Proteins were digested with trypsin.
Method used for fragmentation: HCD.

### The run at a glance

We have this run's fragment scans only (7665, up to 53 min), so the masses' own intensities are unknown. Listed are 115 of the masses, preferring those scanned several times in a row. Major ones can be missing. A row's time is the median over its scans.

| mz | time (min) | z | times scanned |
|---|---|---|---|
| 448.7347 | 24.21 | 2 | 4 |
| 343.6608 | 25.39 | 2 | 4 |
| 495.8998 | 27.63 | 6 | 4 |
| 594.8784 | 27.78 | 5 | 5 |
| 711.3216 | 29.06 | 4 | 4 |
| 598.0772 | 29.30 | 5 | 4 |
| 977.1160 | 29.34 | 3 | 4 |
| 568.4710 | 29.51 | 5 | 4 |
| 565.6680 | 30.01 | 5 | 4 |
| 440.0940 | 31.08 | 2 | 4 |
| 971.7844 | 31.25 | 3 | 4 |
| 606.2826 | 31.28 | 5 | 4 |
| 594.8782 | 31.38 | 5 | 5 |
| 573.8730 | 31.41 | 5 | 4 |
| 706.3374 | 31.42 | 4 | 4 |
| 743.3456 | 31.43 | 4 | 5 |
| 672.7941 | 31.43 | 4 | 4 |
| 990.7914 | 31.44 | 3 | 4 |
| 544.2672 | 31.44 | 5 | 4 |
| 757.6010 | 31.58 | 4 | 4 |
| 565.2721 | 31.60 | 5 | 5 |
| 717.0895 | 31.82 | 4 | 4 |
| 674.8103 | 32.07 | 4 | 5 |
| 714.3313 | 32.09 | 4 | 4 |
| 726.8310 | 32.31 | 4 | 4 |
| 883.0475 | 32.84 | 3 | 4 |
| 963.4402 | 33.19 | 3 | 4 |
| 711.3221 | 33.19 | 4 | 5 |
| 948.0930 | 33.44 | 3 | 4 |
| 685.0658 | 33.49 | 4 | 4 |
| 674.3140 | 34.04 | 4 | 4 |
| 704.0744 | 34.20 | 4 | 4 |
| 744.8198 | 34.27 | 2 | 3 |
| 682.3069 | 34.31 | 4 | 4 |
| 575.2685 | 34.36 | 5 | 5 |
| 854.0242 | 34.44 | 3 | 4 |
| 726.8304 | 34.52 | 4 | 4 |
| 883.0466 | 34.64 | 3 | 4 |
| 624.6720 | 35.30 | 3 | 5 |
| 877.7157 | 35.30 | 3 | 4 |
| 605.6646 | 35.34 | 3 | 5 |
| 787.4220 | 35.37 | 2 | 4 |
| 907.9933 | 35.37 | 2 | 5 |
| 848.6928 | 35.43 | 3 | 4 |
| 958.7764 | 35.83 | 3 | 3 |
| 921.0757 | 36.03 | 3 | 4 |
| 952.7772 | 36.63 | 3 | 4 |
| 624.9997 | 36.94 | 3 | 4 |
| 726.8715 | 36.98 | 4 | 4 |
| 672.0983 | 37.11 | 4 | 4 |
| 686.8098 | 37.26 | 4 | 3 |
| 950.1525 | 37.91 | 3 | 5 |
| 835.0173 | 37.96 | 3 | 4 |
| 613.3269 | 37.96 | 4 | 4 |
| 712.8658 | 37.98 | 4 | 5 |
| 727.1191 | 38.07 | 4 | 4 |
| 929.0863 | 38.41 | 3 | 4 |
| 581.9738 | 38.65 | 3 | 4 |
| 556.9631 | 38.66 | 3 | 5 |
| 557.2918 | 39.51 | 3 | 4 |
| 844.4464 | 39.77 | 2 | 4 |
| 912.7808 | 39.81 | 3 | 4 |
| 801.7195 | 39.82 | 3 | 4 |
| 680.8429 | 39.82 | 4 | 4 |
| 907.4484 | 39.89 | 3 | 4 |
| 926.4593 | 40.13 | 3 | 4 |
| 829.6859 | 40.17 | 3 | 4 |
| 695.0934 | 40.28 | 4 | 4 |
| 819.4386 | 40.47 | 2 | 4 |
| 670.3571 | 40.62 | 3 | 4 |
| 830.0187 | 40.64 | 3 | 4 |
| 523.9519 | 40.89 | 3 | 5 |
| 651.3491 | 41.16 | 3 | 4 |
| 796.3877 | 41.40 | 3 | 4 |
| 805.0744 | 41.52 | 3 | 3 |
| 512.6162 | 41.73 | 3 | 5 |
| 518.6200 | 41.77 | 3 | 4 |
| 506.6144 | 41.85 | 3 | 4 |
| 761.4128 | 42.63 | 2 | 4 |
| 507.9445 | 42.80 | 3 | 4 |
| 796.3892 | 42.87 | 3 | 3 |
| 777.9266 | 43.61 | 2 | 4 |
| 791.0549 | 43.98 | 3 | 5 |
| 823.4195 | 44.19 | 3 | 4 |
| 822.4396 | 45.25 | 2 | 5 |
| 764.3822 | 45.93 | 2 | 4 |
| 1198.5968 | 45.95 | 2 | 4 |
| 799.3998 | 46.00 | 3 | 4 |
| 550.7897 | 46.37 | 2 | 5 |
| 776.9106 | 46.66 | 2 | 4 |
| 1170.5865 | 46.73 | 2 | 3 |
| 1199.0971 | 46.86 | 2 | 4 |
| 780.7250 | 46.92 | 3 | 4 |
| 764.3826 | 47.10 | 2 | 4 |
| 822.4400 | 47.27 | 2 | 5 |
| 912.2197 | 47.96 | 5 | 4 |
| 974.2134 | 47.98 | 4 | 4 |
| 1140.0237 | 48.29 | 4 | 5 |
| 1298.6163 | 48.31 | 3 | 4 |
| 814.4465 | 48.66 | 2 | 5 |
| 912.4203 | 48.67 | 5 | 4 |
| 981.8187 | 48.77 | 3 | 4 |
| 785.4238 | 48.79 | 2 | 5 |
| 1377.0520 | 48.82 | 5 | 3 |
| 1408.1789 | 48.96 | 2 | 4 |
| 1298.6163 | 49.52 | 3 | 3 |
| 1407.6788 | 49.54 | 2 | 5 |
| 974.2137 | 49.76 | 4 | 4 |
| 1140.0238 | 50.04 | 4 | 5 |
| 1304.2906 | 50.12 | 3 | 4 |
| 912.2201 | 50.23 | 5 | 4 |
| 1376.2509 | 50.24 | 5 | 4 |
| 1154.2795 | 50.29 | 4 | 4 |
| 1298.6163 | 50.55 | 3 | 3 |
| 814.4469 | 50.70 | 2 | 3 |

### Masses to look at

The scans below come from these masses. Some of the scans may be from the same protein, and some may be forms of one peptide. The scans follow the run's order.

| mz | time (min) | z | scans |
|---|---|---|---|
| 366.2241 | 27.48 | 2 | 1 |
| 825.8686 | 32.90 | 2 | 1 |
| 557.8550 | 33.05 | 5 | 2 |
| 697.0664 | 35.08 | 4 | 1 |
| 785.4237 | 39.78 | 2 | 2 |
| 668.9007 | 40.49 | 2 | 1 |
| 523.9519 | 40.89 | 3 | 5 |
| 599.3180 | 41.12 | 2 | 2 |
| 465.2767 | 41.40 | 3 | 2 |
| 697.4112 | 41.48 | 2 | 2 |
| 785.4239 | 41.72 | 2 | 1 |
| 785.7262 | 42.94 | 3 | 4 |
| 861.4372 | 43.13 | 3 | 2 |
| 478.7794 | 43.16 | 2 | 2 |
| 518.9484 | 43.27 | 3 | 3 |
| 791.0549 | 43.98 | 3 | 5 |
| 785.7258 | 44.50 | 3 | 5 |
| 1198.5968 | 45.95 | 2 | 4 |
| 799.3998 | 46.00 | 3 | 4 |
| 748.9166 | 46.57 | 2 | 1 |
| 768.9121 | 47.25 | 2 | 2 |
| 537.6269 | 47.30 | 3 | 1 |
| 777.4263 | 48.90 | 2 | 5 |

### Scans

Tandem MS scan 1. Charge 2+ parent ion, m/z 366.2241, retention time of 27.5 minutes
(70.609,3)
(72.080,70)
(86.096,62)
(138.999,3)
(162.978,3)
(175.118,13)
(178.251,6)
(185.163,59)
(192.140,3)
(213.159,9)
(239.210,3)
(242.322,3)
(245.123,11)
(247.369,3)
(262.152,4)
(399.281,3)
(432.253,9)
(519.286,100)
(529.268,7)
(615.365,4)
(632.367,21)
Matched peaks: immonium V at 72.080, immonium L/I at 86.096, y1 at 175.118, a2 at 185.163, b2 at 213.159, y2-NH3 at 245.123, y2 at 262.152, y4 at 432.253, y5 at 519.286, y6 at 632.367
ID: VLSGLSR
Conf.: 99%
Alternative assignments: -

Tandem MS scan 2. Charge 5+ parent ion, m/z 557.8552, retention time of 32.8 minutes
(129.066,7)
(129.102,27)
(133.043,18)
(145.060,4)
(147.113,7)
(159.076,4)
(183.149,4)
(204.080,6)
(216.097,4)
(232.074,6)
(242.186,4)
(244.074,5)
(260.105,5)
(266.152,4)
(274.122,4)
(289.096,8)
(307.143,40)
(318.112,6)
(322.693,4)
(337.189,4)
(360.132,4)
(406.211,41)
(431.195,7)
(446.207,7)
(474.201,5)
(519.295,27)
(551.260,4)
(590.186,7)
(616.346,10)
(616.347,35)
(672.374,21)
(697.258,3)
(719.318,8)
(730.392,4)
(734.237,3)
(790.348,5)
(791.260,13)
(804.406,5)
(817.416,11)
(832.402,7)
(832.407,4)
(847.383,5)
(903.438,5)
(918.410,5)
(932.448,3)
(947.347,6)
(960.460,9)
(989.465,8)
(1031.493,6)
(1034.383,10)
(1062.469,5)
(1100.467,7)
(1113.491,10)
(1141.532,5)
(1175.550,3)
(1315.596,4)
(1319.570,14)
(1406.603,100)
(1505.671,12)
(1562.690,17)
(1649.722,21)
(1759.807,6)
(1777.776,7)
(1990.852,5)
Matched peaks: y1-H2O at 129.102, immonium C(cam) at 133.043, y1 at 147.113, C[+57.0215]AG internal at 289.096, y2 at 307.143, y6^2 at 337.189, y3 at 406.211, y4 at 519.295, y5 at 616.347, y7 at 730.392, y8 at 817.416, y9 at 932.448, y10 at 989.465
ID: TM[+15.9949]LC[+57.0215]AGDARGQKDSC[+57.0215]QGDSGGPLVC[+57.0215]K via the M+1 peak
Conf.: 85%
Alternative assignments: something unlisted (15%)

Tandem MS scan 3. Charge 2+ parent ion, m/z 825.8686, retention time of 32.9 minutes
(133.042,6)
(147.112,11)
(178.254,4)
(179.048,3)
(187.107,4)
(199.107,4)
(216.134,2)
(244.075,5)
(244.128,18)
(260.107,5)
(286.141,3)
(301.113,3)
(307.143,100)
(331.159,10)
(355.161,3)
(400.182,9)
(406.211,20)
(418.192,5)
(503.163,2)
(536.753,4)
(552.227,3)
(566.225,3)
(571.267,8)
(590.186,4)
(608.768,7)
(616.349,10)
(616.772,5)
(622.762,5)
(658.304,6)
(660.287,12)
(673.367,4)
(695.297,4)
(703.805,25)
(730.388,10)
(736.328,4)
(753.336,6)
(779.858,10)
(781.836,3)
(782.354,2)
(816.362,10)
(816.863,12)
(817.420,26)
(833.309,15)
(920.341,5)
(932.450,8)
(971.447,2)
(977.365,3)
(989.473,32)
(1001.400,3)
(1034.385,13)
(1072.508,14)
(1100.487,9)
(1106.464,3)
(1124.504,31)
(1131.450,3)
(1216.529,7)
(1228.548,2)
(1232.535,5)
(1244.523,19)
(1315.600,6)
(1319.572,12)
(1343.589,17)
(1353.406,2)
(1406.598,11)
Matched peaks: immonium C(cam) at 133.042, y1 at 147.112, VC[+57.0215] internal at 260.107, QGD internal at 301.113, y2 at 307.143, y3 at 406.211, b11^2 at 566.225, y5 at 616.349, b12^2 at 622.762, y6 at 673.367, y7 at 730.388, parent-H2O^2 at 816.362, parent-NH3^2 at 816.863, y8 at 817.420, b7 at 833.309, b8 at 920.341, y9 at 932.450, y10-H2O at 971.447, b9 at 977.365, y10 at 989.473, b10 at 1034.385, y11-NH3 at 1100.487, b11 at 1131.450, a12 at 1216.529, b12 at 1244.523, a13 at 1315.600, b13 at 1343.589
ID: RDTC[+57.0215]QGDSGGPLVC[+57.0215]K via the M+1 peak
Conf.: 90%
Alternative assignments: -

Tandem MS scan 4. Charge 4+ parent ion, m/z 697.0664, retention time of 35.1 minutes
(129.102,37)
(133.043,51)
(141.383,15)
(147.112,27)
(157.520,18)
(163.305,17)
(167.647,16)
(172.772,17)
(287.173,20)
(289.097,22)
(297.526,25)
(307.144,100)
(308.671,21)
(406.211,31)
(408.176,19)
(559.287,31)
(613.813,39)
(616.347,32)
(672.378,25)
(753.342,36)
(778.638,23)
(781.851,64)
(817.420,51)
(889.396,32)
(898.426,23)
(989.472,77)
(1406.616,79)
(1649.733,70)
Matched peaks: y1-H2O at 129.102, immonium C(cam) at 133.043, y1 at 147.112, C[+57.0215]AG internal at 289.097, y2 at 307.144, y3 at 406.211, y5 at 616.347, y8 at 817.420, y10 at 989.472
ID: TM[+15.9949]LC[+57.0215]AGDARGQKDSC[+57.0215]QGDSGGPLVC[+57.0215]K via the M+1 peak
Conf.: 60%
Alternative assignments: something unlisted (40%)

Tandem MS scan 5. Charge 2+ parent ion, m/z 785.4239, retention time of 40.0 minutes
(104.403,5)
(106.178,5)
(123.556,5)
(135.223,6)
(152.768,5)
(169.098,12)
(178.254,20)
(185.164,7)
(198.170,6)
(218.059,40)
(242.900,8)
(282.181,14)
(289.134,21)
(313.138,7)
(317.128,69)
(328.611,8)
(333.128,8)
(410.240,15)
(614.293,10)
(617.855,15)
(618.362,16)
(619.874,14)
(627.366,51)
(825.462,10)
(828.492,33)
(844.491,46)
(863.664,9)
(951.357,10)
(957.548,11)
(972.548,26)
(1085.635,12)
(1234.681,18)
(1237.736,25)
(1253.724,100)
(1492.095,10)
Matched peaks: PA internal at 169.098, b2 at 218.059, PAI internal at 282.181, a3 at 289.134, b3 at 317.128, PAIQ internal at 410.240, y12-H2O^2 at 618.362, y12^2 at 627.366, y8 at 844.491, y9 at 972.548, y10 at 1085.635, y12 at 1253.724
ID: C[+57.0215]GVPAIQP[+15.9949]VLSGLSR
Conf.: 35%
Alternative assignments: something unlisted (65%)

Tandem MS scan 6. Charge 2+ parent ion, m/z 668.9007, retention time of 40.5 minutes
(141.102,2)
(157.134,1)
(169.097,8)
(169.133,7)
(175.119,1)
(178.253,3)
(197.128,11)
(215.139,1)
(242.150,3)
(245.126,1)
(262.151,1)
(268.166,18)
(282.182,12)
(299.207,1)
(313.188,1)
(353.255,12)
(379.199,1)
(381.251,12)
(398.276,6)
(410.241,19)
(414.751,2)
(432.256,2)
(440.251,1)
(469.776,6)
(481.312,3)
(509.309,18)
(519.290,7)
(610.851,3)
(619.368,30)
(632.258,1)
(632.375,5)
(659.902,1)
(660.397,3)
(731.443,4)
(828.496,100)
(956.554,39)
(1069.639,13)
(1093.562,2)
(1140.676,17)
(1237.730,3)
Compared with scan 1, this peptide measures about 605.35 Da heavier. The peaks in common include that scan's y1, y2, y4, y5 and y6.
Matched peaks: PA-CO internal at 141.102, PA internal at 169.097, a2 at 169.133, y1 at 175.119, b2 at 197.128, IQ internal at 242.150, y2-NH3 at 245.126, y2 at 262.151, b3 at 268.166, PAI internal at 282.182, AIQ internal at 313.188, a4 at 353.255, b4 at 381.251, PAIQ internal at 410.241, y8^2 at 414.751, y4 at 432.256, y9-H2O^2 at 469.776, a5 at 481.312, b5 at 509.309, y5 at 519.290, y12-NH3^2 at 610.851, y12^2 at 619.368, y6 at 632.375, parent-H2O^2 at 659.902, y7 at 731.443, y8 at 828.496, y9 at 956.554, y10 at 1069.639, y11 at 1140.676, y12 at 1237.730
ID: VPAIQPVLSGLSR
Conf.: 99%
Alternative assignments: -

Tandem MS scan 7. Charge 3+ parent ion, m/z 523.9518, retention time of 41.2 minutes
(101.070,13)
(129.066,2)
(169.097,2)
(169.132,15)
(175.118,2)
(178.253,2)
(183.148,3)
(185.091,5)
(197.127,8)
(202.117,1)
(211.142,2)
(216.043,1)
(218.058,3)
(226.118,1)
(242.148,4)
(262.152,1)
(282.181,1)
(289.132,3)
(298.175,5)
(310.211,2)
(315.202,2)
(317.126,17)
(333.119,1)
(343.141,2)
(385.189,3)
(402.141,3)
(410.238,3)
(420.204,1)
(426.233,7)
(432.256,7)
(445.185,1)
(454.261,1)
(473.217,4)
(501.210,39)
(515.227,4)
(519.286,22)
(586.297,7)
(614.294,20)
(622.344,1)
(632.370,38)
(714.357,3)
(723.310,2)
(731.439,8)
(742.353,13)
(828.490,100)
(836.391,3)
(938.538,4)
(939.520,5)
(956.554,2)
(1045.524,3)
Relative to scan 6, this peptide measures about 233.05 Da heavier. Shared peaks include scan 6's y1, y2, y4, y5, y6, y7, y8 and y9. Shifted by that mass: scan 6's b3 to 501.210 (b5 here), b4 to 614.294 (b6 here), b5 to 742.353 (b7 here).
Matched peaks: immonium Q at 101.070, PV-CO internal at 169.132, y1 at 175.118, P[+15.9949]A internal at 185.091, PV internal at 197.127, b2 at 218.058, QP internal at 226.118, IQ internal at 242.148, y2 at 262.152, a3 at 289.132, P[+15.9949]AI internal at 298.175, PVL internal at 310.211, b3 at 317.126, AIQP internal at 410.238, P[+15.9949]AIQ internal at 426.233, y4 at 432.256, PVLSG internal at 454.261, a5 at 473.217, b5 at 501.210, y5 at 519.286, a6 at 586.297, b6 at 614.294, y6 at 632.370, a7 at 714.357, y7 at 731.439, b7 at 742.353, y8 at 828.490, y9-H2O at 938.538, y9-NH3 at 939.520, y9 at 956.554
ID: C[+57.0215]GVP[+15.9949]AIQPVLSGLSR
Conf.: 75%
Alternative assignments: something unlisted (25%)

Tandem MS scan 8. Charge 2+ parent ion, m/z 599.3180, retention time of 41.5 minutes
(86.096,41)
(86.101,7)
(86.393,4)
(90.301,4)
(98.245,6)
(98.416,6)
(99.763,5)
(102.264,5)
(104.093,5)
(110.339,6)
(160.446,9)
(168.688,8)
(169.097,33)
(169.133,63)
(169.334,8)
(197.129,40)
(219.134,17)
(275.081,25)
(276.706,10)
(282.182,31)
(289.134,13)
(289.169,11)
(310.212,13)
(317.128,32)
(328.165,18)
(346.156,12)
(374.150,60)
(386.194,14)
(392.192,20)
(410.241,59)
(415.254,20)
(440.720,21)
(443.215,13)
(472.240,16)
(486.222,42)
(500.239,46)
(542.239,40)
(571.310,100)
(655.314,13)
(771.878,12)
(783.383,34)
Matched peaks: immonium L/I at 86.096, y2 at 219.134, b3 at 275.081, PAI internal at 282.182, PVL internal at 310.212, C[+57.0215]GV internal at 317.128, a4 at 346.156, b4 at 374.150, PAIQ internal at 410.241, y4 at 415.254, b6 at 542.239, b8 at 783.383
ID: GC[+57.0215]GVPAIQPVLS
Conf.: 99%
Alternative assignments: -

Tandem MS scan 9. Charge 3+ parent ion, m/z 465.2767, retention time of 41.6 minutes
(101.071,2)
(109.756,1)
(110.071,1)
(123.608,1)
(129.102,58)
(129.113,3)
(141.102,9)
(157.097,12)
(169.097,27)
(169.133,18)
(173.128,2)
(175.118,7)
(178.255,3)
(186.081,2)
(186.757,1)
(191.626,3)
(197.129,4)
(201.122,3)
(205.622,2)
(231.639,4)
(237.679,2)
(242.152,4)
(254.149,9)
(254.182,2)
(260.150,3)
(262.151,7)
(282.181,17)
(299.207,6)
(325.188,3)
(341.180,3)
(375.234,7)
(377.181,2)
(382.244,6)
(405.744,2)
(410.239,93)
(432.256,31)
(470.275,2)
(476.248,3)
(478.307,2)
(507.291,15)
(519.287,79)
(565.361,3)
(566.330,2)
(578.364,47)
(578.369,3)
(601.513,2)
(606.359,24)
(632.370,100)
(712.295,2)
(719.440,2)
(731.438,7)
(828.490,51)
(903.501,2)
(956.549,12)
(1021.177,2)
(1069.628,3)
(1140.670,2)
Against scan 6, this peptide measures about 57.02 Da heavier. The peaks in common include that scan's y4, y5, y6, y7, y8, y9, y10 and y11. Moved by the same mass: that scan's b2 to 254.149 (b3 here), b3 to 325.188 (b4 here), b5 to 566.330 (b6 here).
Matched peaks: immonium Q at 101.071, a2 at 129.102, immonium R at 129.113, PA-CO internal at 141.102, b2 at 157.097, PA internal at 169.097, VP-CO internal at 169.133, LS-CO internal at 173.128, y1 at 175.118, VP internal at 197.129, LS internal at 201.122, IQ internal at 242.152, b3 at 254.149, y5^2 at 260.150, y2 at 262.151, PAI internal at 282.181, b4 at 325.188, y3 at 375.234, y8-H2O^2 at 405.744, PAIQ internal at 410.239, y4 at 432.256, PAIQP internal at 507.291, y5 at 519.287, b6 at 566.330, PAIQPV internal at 606.359, y6 at 632.370, y7 at 731.438, y8 at 828.490, y9 at 956.549, y10 at 1069.628, y11 at 1140.670
ID: GVPAIQPVLSGLSR
Conf.: 99%
Alternative assignments: -

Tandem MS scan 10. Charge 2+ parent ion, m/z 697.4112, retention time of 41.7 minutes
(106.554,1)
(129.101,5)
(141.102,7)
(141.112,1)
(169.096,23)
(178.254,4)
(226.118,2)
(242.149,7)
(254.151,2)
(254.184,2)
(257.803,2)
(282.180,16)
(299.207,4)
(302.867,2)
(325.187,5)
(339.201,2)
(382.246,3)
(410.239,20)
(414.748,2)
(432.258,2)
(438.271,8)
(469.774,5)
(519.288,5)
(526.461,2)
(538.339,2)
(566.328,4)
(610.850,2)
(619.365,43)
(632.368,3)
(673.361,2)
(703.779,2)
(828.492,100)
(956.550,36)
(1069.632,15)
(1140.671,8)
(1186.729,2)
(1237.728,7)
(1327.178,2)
The same neutral mass as scan 9, at another charge and at about the same time. Recurring here: scan 9's b6, y4, y5, y6, y8, y9, y10 and y11.
Matched peaks: a2 at 129.101, PA-CO internal at 141.102, PA internal at 169.096, QP internal at 226.118, IQ internal at 242.149, b3 at 254.151, PAI internal at 282.180, b4 at 325.187, IQP internal at 339.201, PAIQ internal at 410.239, y8^2 at 414.748, y4 at 432.258, b5 at 438.271, y9-H2O^2 at 469.774, y5 at 519.288, b6 at 566.328, y12-NH3^2 at 610.850, y12^2 at 619.365, y6 at 632.368, y8 at 828.492, y9 at 956.550, y10 at 1069.632, y11 at 1140.671, y12 at 1237.728
ID: GVPAIQPVLSGLSR
Conf.: 99%
Alternative assignments: -

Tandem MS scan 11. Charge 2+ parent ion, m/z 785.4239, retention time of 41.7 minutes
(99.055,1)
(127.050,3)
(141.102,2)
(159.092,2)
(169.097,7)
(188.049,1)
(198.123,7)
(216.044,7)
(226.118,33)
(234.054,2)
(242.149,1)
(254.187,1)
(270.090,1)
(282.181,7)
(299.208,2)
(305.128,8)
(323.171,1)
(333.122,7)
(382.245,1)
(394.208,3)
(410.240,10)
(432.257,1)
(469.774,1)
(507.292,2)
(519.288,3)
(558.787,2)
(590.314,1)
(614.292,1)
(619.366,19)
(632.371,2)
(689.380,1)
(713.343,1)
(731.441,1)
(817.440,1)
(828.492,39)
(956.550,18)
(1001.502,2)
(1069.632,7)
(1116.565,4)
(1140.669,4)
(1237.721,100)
Matched peaks: no ion series assigned
ID: unknown

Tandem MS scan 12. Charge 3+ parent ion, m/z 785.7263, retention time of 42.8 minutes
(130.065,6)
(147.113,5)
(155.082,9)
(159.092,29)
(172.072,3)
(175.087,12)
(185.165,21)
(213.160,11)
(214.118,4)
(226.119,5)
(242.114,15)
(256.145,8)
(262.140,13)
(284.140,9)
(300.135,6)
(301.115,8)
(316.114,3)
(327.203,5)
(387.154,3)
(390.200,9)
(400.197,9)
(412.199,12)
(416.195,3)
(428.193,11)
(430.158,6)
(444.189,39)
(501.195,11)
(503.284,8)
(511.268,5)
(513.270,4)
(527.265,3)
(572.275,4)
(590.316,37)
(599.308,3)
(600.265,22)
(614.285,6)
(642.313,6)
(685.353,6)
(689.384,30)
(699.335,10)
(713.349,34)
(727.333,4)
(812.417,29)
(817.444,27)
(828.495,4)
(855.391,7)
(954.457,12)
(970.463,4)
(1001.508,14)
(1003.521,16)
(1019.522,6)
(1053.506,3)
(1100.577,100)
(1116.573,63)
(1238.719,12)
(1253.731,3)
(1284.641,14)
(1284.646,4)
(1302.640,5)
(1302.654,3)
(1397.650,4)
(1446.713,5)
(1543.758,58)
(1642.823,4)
Matched peaks: y1 at 147.113, PG internal at 155.082, immonium W at 159.092, NG internal at 172.072, a2 at 185.165, b2 at 213.160, VN internal at 214.118, PGS internal at 242.114, PW-CO internal at 256.145, y2 at 262.140, PW internal at 284.140, W[+15.9949]P internal at 300.135, NGE internal at 301.115, GEE internal at 316.114, b3 at 327.203, GEEA internal at 387.154, y3 at 390.200, PWQ internal at 412.199, NGEE internal at 430.158, PGSW[+15.9949] internal at 444.189, y4 at 503.284, PWQV internal at 511.268, b5 at 513.270, y5 at 590.316, b6 at 642.313, a7 at 685.353, y6 at 689.384, b7 at 713.349, b8 at 812.417, y7 at 817.444, y8 at 1003.521, y9 at 1100.577, y10-H2O at 1284.641, y10 at 1302.654, y12 at 1446.713, y13 at 1543.758, y14 at 1642.823
ID: IVNGEEAVPGSW[+15.9949]PWQVSLQDK
Conf.: 35%
Alternative assignments: IVNGEEAVPGSWPW[+15.9949]QVSLQDK (30%); IVNGEEAVPGSWP[+15.9949]WQVSLQDK (10%); something unlisted (25%)
The fragments leave the site open.

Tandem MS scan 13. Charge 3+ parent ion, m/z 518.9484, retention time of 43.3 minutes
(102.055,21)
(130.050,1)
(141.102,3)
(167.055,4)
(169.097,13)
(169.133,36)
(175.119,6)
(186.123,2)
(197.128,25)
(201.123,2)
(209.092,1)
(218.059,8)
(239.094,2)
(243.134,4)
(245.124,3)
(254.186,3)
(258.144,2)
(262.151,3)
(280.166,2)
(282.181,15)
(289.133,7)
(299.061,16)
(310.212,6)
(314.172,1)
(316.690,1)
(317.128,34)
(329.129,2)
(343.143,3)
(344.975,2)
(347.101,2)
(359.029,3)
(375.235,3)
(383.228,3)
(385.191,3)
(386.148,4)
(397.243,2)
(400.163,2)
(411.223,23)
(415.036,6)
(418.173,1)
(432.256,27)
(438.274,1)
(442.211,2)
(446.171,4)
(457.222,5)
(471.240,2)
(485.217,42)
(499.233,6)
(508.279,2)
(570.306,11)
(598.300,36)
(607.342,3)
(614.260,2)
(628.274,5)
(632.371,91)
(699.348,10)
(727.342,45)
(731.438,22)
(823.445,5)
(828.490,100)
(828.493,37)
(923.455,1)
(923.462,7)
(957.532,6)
Relative to scan 9, this peptide measures about 161.02 Da heavier. The peaks in common include that scan's y1, y2, y3, y4, y6, y7 and y8. Moved by the same mass: scan 9's b6 to 727.342 (b7 here).
Matched peaks: PA-CO internal at 141.102, PA internal at 169.097, VP-CO internal at 169.133, y1 at 175.119, VP internal at 197.128, LS internal at 201.123, b2 at 218.059, IQ[+0.9840] internal at 243.134, y2-NH3 at 245.124, LSG internal at 258.144, y2 at 262.151, PAI internal at 282.181, a3 at 289.133, PVL internal at 310.212, AIQ[+0.9840] internal at 314.172, y6^2 at 316.690, b3 at 317.128, y3 at 375.235, PVLS internal at 397.243, PAIQ[+0.9840] internal at 411.223, y4 at 432.256, a5 at 457.222, b5 at 485.217, PAIQ[+0.9840]P internal at 508.279, a6 at 570.306, b6 at 598.300, PAIQ[+0.9840]PV internal at 607.342, y6 at 632.371, a7 at 699.348, b7 at 727.342, y7 at 731.438, y8 at 828.493, b9 at 923.462, y9 at 957.532
ID: C[+57.0215]GVPAIQ[+0.9840]PVLSGLSR
Conf.: 99%
Alternative assignments: -

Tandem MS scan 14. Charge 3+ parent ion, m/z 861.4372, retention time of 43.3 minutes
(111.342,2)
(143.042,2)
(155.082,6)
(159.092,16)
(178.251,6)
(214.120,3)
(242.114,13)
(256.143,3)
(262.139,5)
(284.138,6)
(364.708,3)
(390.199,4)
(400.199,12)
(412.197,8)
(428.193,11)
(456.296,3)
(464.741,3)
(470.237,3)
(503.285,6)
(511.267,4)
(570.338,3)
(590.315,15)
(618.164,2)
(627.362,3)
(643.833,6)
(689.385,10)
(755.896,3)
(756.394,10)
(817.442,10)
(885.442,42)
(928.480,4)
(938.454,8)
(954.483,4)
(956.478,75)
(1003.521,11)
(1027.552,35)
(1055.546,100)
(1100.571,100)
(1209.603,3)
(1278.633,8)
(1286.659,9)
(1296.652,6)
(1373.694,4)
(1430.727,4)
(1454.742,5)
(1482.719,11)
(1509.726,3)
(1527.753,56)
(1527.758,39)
Matched peaks: PG internal at 155.082, immonium W at 159.092, VN internal at 214.120, PGS internal at 242.114, WP-CO internal at 256.143, y2 at 262.139, WP internal at 284.138, y3 at 390.199, PWQ internal at 412.197, PGSW internal at 428.193, b4 at 456.296, b9-NH3^2 at 470.237, y4 at 503.285, PWQV internal at 511.267, b5 at 570.338, y5 at 590.315, b6 at 627.362, y10^2 at 643.833, y6 at 689.385, b7 at 756.394, y7 at 817.442, b8 at 885.442, a9 at 928.480, b9-H2O at 938.454, b9 at 956.478, y8 at 1003.521, a10 at 1027.552, b10 at 1055.546, y9 at 1100.571, b12 at 1209.603, b13-H2O at 1278.633, y10 at 1286.659, b13 at 1296.652, y11 at 1373.694, y12 at 1430.727, a14 at 1454.742, b14 at 1482.719, y13-H2O at 1509.726, y13 at 1527.758
ID: SRIVNGEEAVPGSWPWQVSLQDK
Conf.: 99%
Alternative assignments: -

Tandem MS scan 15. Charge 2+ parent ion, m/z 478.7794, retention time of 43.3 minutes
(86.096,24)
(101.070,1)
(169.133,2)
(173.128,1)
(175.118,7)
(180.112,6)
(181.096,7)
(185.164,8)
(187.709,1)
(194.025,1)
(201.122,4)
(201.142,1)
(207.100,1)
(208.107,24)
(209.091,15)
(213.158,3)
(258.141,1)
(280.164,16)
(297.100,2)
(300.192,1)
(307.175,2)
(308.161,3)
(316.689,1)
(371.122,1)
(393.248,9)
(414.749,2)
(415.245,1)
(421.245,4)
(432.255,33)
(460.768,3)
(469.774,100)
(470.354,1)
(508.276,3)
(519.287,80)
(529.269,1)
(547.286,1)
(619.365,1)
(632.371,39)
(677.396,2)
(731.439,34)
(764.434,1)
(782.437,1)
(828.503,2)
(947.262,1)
Relative to scan 1, the neutral mass is about 225.11 Da heavier. Recurring here: that scan's y1, y4, y5 and y6.
Matched peaks: immonium L/I at 86.096, a1 at 101.070, LS-CO internal at 173.128, y1 at 175.118, VL-CO internal at 185.164, LS internal at 201.122, b2-H2O at 208.107, b2-NH3 at 209.091, VL internal at 213.158, VLS internal at 300.192, b3-H2O at 307.175, b3-NH3 at 308.161, y6^2 at 316.689, y8^2 at 414.749, b4-NH3 at 421.245, y4 at 432.255, parent-H2O^2 at 469.774, b5-NH3 at 508.276, y5 at 519.287, y6 at 632.371, b7-H2O at 677.396, y7 at 731.439, b8-H2O at 764.434, b8 at 782.437
ID: QPVLSGLSR
Conf.: 99%
Alternative assignments: -

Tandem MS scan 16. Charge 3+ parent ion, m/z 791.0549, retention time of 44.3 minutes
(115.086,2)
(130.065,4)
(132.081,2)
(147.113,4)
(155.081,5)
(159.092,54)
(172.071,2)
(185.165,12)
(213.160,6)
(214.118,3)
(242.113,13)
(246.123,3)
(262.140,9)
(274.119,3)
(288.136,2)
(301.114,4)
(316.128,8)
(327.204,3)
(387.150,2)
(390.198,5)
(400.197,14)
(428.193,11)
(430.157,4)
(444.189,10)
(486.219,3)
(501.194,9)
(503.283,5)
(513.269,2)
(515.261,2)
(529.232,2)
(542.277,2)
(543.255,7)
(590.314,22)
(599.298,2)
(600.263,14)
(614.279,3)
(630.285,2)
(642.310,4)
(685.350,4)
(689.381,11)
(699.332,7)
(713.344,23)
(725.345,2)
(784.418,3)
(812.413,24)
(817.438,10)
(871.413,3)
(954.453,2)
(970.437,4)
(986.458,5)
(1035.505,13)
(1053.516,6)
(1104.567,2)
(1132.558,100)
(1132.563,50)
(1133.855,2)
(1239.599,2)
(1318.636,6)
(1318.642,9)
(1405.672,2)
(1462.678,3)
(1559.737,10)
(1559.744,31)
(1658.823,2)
Relative to scan 14, this peptide measures about 211.15 Da lighter. The peaks in common include scan 14's y2, y3, y4, y5, y6 and y7.
Matched peaks: y1 at 147.113, PG internal at 155.081, immonium W at 159.092, NG internal at 172.071, a2 at 185.165, b2 at 213.160, VN internal at 214.118, PGS internal at 242.113, SW-CO internal at 246.123, y2 at 262.140, SW internal at 274.119, PW[+31.9898]-CO internal at 288.136, NGE internal at 301.114, PW[+31.9898] internal at 316.128, b3 at 327.204, GEEA internal at 387.150, y3 at 390.198, PGSW internal at 428.193, NGEE internal at 430.157, PW[+31.9898]Q internal at 444.189, y4 at 503.283, b5 at 513.269, PW[+31.9898]QV internal at 543.255, y5 at 590.314, PW[+31.9898]QVS internal at 630.285, b6 at 642.310, a7 at 685.350, y6 at 689.381, b7 at 713.344, a8 at 784.418, b8 at 812.413, y7 at 817.438, y8 at 1035.505, b11 at 1053.516, y9 at 1132.563, b12 at 1239.599, y10 at 1318.642, y11 at 1405.672, y13 at 1559.744, y14 at 1658.823
ID: IVNGEEAVPGSWPW[+31.9898]QVSLQDK
Conf.: 90%
Alternative assignments: -

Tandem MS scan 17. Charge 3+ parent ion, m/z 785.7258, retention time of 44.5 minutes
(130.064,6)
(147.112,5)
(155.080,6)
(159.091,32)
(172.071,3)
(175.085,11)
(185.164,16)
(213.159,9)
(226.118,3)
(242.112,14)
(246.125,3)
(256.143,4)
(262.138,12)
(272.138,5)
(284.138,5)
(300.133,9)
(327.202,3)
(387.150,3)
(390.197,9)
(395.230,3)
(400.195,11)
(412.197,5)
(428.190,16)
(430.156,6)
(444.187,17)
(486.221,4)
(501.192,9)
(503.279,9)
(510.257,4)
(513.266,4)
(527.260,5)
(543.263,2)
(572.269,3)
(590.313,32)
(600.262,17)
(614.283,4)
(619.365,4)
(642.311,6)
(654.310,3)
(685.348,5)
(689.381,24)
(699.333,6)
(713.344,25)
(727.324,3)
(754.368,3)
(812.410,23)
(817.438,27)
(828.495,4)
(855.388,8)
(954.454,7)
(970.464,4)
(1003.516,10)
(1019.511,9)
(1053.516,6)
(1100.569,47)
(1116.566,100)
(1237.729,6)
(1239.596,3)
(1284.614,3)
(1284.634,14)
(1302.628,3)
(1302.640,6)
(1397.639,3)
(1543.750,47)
Relative to scan 16, the neutral mass is about 15.99 Da lighter. The peaks in common include scan 16's b12, y1, y2, y3, y4, y5, y6 and y7. Shifted by that mass: scan 16's y8 to 1019.511, y9 to 1116.566, y10 to 1302.640, y13 to 1543.750.
Matched peaks: y1 at 147.112, PG internal at 155.080, immonium W at 159.091, NG internal at 172.071, a2 at 185.164, b2 at 213.159, PGS internal at 242.112, WP-CO internal at 256.143, y2 at 262.138, PW[+15.9949]-CO internal at 272.138, WP internal at 284.138, PW[+15.9949] internal at 300.133, b3 at 327.202, GEEA internal at 387.150, y3 at 390.197, PW[+15.9949]Q internal at 428.190, NGEE internal at 430.156, y4 at 503.279, y8^2 at 510.257, b5 at 513.266, PW[+15.9949]QV internal at 527.260, y5 at 590.313, b6 at 642.311, a7 at 685.348, y6 at 689.381, b7 at 713.344, b8 at 812.410, y7 at 817.438, y8 at 1019.511, b11 at 1053.516, y9 at 1116.566, b12 at 1239.596, y10-H2O at 1284.634, y10 at 1302.640, y13 at 1543.750
ID: IVNGEEAVPGSWPW[+15.9949]QVSLQDK
Conf.: 75%
Alternative assignments: IVNGEEAVPGSWP[+15.9949]WQVSLQDK (10%); something unlisted (15%)
The fragments leave the site open.

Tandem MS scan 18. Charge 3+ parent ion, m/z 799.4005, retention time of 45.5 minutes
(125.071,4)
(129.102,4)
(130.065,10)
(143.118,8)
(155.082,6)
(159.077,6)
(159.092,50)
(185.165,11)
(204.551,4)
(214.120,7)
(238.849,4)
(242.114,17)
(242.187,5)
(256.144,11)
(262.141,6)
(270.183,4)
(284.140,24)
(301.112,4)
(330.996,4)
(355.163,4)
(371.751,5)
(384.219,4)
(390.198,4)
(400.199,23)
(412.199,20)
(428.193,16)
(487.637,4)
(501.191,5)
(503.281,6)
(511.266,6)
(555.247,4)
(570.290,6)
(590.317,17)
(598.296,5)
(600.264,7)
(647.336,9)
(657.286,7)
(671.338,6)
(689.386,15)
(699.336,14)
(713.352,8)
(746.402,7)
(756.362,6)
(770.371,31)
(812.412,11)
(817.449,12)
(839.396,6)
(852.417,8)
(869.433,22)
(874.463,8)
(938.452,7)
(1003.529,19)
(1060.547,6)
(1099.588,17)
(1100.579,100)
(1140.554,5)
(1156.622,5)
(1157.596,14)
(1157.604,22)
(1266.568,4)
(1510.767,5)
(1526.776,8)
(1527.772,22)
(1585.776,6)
Compared with scan 16, the neutral mass is about 25.04 Da heavier. Recurring here: scan 16's y2, y3, y4, y5, y6 and y7.
Matched peaks: y1-H2O at 129.102, a1 at 143.118, PG internal at 155.082, immonium W at 159.092, VN internal at 214.120, PGS internal at 242.114, a2 at 242.187, WP-CO internal at 256.144, y2 at 262.141, b2 at 270.183, WP internal at 284.140, b3 at 384.219, y3 at 390.198, PWQ internal at 412.199, PGSW internal at 428.193, y4 at 503.281, PWQV internal at 511.266, b5 at 570.290, y5 at 590.317, a6 at 671.338, y6 at 689.386, b6 at 699.336, b7 at 770.371, y7 at 817.449, b8-NH3 at 852.417, b8 at 869.433, y8 at 1003.529, y9 at 1100.579, y13 at 1527.772
ID: [+57.0215]-IVNGEEAVPGSWPWQVSLQDK
Conf.: 70%
Alternative assignments: something unlisted (30%)

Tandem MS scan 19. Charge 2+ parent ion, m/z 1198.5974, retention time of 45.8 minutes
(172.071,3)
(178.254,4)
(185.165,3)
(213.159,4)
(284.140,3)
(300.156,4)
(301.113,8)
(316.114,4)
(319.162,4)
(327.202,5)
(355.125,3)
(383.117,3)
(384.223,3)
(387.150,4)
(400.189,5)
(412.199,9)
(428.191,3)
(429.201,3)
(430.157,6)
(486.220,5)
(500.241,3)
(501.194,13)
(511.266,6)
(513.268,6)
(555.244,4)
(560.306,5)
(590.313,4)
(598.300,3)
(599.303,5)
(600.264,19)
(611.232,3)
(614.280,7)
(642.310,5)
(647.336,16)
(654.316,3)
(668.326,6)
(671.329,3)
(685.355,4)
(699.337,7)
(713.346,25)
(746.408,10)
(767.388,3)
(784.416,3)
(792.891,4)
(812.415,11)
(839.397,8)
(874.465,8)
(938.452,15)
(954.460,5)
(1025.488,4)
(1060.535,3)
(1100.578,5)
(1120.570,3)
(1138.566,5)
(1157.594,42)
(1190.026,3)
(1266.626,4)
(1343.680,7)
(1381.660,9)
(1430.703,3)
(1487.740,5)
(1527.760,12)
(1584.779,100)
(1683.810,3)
Compared with scan 16, this peptide measures about 25.04 Da heavier. The peaks in common include that scan's b2, b3, b5, b6, b7 and b8. Moved by the same mass: that scan's y8 to 1060.535, y9 to 1157.594, y10 to 1343.680, y11 to 1430.703, y13 to 1584.779.
Matched peaks: NG internal at 172.071, a2 at 185.165, b2 at 213.159, WP internal at 284.140, EAV internal at 300.156, QD[+57.0215] internal at 301.113, GEE internal at 316.114, y2 at 319.162, b3 at 327.202, b4 at 384.223, GEEA internal at 387.150, PWQ internal at 412.199, PGSW internal at 428.191, EEAV internal at 429.201, NGEE internal at 430.157, PWQV internal at 511.266, b5 at 513.268, y4 at 560.306, PWQVS internal at 598.300, b6 at 642.310, y5 at 647.336, a7 at 685.355, b7 at 713.346, y6 at 746.408, a8 at 784.416, y13^2 at 792.891, b8 at 812.415, y7 at 874.465, y8 at 1060.535, y9 at 1157.594, y10 at 1343.680, y11 at 1430.703, y12 at 1487.740, y13 at 1584.779
ID: IVNGEEAVPGSWPWQVSLQD[+57.0215]K
Conf.: 70%
Alternative assignments: something unlisted (30%)

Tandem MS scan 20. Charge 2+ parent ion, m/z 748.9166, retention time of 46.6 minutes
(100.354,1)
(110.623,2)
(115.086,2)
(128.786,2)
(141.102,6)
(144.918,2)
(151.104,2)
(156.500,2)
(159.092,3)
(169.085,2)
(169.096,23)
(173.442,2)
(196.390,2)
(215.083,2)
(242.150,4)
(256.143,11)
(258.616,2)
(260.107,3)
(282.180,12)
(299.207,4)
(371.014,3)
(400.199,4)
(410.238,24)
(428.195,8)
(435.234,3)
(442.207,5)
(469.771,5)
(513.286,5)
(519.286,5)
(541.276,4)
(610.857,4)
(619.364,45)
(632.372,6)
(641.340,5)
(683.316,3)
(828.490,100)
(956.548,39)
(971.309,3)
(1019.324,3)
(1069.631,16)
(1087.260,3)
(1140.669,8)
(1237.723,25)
Compared with scan 9, the neutral mass is about 103.01 Da heavier. Recurring here: scan 9's y5, y6, y8, y9, y10 and y11. Moved by the same mass: scan 9's b2 to 260.107 (b3 here), b4 to 428.195 (b5 here).
Matched peaks: PA-CO internal at 141.102, PA internal at 169.096, IQ internal at 242.150, b3 at 260.107, PAI internal at 282.180, a5 at 400.199, PAIQ internal at 410.238, b5 at 428.195, y9-H2O^2 at 469.771, a6 at 513.286, y5 at 519.286, b6 at 541.276, y12-NH3^2 at 610.857, y12^2 at 619.364, y6 at 632.372, y8 at 828.490, y9 at 956.548, y10 at 1069.631, y11 at 1140.669, y12 at 1237.723
ID: CGVPAIQPVLSGLSR
Conf.: 99%
Alternative assignments: -

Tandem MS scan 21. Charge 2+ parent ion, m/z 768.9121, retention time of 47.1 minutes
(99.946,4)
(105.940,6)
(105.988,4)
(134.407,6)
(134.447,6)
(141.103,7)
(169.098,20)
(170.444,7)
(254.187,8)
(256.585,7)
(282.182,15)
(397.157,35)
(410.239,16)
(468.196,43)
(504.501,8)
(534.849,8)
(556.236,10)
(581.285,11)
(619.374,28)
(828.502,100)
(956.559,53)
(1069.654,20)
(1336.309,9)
Matched peaks: PA-CO internal at 141.103, PA internal at 169.098, PAI internal at 282.182, b4 at 397.157, b5 at 468.196, b6 at 581.285, y12^2 at 619.374, y8 at 828.502, y9 at 956.559, y10 at 1069.654
ID: C[+39.9949]GVPAIQPVLSGLSR
Conf.: 40%
Alternative assignments: something unlisted (60%)

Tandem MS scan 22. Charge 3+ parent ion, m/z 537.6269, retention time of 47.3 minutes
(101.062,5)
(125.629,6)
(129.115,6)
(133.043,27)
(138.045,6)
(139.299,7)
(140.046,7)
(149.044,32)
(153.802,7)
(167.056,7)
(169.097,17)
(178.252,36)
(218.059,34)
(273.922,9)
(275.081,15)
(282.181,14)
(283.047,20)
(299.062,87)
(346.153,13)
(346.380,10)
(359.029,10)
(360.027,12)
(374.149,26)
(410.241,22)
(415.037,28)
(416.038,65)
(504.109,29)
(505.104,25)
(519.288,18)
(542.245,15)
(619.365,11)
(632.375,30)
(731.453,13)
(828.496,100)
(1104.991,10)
Compared with scan 20, the neutral mass is about 114.04 Da heavier. Recurring here: that scan's y5, y6, y8 and y12^2. Moved by the same mass: that scan's b3 to 374.149, b5 to 542.245.
Matched peaks: immonium R at 129.115, immonium C(cam) at 133.043, b1 at 218.059, b2 at 275.081, PAI internal at 282.181, a3 at 346.153, b3 at 374.149, PAIQ internal at 410.241, y5 at 519.288, b5 at 542.245, y12^2 at 619.365, y6 at 632.375, y8 at 828.496
ID: [+57.0215]-C[+57.0215]GVPAIQPVLSGLSR
Conf.: 90%
Alternative assignments: -

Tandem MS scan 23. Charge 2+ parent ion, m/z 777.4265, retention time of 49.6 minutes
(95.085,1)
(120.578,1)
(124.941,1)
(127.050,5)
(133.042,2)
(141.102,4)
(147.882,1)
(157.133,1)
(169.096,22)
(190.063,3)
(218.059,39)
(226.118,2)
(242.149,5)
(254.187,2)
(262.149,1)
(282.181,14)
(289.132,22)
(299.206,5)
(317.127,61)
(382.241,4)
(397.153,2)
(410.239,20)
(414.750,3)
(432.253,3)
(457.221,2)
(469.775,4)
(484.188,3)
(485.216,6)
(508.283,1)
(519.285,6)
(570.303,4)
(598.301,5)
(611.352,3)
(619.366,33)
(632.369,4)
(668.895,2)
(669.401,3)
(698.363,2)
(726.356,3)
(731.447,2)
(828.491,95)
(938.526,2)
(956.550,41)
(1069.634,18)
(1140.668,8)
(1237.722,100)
Relative to scan 20, this peptide measures about 57.02 Da heavier. Shared peaks include scan 20's y5, y6, y8, y9, y10, y11, y12 and y12^2. Shifted by that mass: that scan's b3 to 317.127, b5 to 485.216, b6 to 598.301.
Matched peaks: a1 at 133.042, PA-CO internal at 141.102, PA internal at 169.096, a2 at 190.063, b2 at 218.059, QP internal at 226.118, IQ internal at 242.149, y2 at 262.149, PAI internal at 282.181, a3 at 289.132, b3 at 317.127, PAIQ internal at 410.239, y8^2 at 414.750, y4 at 432.253, a5 at 457.221, y9-H2O^2 at 469.775, b5 at 485.216, y5 at 519.285, a6 at 570.303, b6 at 598.301, y12^2 at 619.366, y6 at 632.369, y13^2 at 668.895, a7 at 698.363, b7 at 726.356, y7 at 731.447, y8 at 828.491, y9 at 956.550, y10 at 1069.634, y11 at 1140.668, y12 at 1237.722
ID: C[+57.0215]GVPAIQPVLSGLSR
Conf.: 99%
Alternative assignments: -

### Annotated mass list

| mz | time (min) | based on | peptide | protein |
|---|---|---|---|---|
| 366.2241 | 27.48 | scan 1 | VLSGLSR | Chymotrypsinogen A (P00766) |
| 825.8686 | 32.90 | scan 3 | RDTC[+57.0215]QGDSGGPLVC[+57.0215]K via the M+1 peak | a variant or close relative of Chymotrypsinogen A (P00766) |
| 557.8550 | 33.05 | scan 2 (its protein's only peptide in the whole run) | TM[+15.9949]LC[+57.0215]AGDARGQKDSC[+57.0215]QGDSGGPLVC[+57.0215]K via the M+1 peak | GZMK (rests on one peptide) |
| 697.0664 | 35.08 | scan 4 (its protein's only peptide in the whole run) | TM[+15.9949]LC[+57.0215]AGDARGQKDSC[+57.0215]QGDSGGPLVC[+57.0215]K via the M+1 peak (uncertain) | GZMK, if the peptide is right (rests on one peptide) |
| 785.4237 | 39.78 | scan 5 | C[+57.0215]GVPAIQP[+15.9949]VLSGLSR (only a guess) | Chymotrypsinogen A (P00766), if the peptide is right |
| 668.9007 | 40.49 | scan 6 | VPAIQPVLSGLSR | Chymotrypsinogen A (P00766) |
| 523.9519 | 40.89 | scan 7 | C[+57.0215]GVP[+15.9949]AIQPVLSGLSR (uncertain) | Chymotrypsinogen A (P00766), if the peptide is right |
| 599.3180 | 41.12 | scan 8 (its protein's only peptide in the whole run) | GC[+57.0215]GVPAIQPVLS | chymotrypsin (A0AAA9S678) (rests on one peptide) |
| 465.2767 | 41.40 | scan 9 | GVPAIQPVLSGLSR | Chymotrypsinogen A (P00766) |
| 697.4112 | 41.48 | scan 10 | GVPAIQPVLSGLSR | Chymotrypsinogen A (P00766) |
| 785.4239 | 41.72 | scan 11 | unknown | - |
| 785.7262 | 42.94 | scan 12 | IVNGEEAVPGSW[+15.9949]PWQVSLQDK (only a guess) | Chymotrypsinogen A (P00766), if the peptide is right |
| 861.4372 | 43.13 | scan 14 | SRIVNGEEAVPGSWPWQVSLQDK | Chymotrypsinogen A (P00766) |
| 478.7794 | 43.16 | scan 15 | QPVLSGLSR | Chymotrypsinogen A (P00766) |
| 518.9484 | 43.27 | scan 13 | C[+57.0215]GVPAIQ[+0.9840]PVLSGLSR | Chymotrypsinogen A (P00766) |
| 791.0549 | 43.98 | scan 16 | IVNGEEAVPGSWPW[+31.9898]QVSLQDK | Chymotrypsinogen A (P00766) |
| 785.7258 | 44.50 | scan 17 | IVNGEEAVPGSWPW[+15.9949]QVSLQDK (site uncertain) | Chymotrypsinogen A (P00766) |
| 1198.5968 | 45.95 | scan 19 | IVNGEEAVPGSWPWQVSLQD[+57.0215]K (uncertain) | Chymotrypsinogen A (P00766), if the peptide is right |
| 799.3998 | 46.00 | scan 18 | [+57.0215]-IVNGEEAVPGSWPWQVSLQDK (uncertain) | Chymotrypsinogen A (P00766), if the peptide is right |
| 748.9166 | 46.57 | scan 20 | CGVPAIQPVLSGLSR | Chymotrypsinogen A (P00766) |
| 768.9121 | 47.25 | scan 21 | C[+39.9949]GVPAIQPVLSGLSR (only a guess) | Chymotrypsinogen A (P00766), if the peptide is right |
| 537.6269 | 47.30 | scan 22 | [+57.0215]-C[+57.0215]GVPAIQPVLSGLSR | Chymotrypsinogen A (P00766) |
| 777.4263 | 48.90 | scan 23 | C[+57.0215]GVPAIQPVLSGLSR | Chymotrypsinogen A (P00766) |

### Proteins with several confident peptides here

- Scans 1, 3, 6, 9, 10, 13, 14, 15, 16, 17, 20, 22 and 23: 8 peptides of Chymotrypsinogen A (P00766, Bos taurus) or of its close relatives. Scans 5, 7, 12, 18, 19 and 21 may belong here too.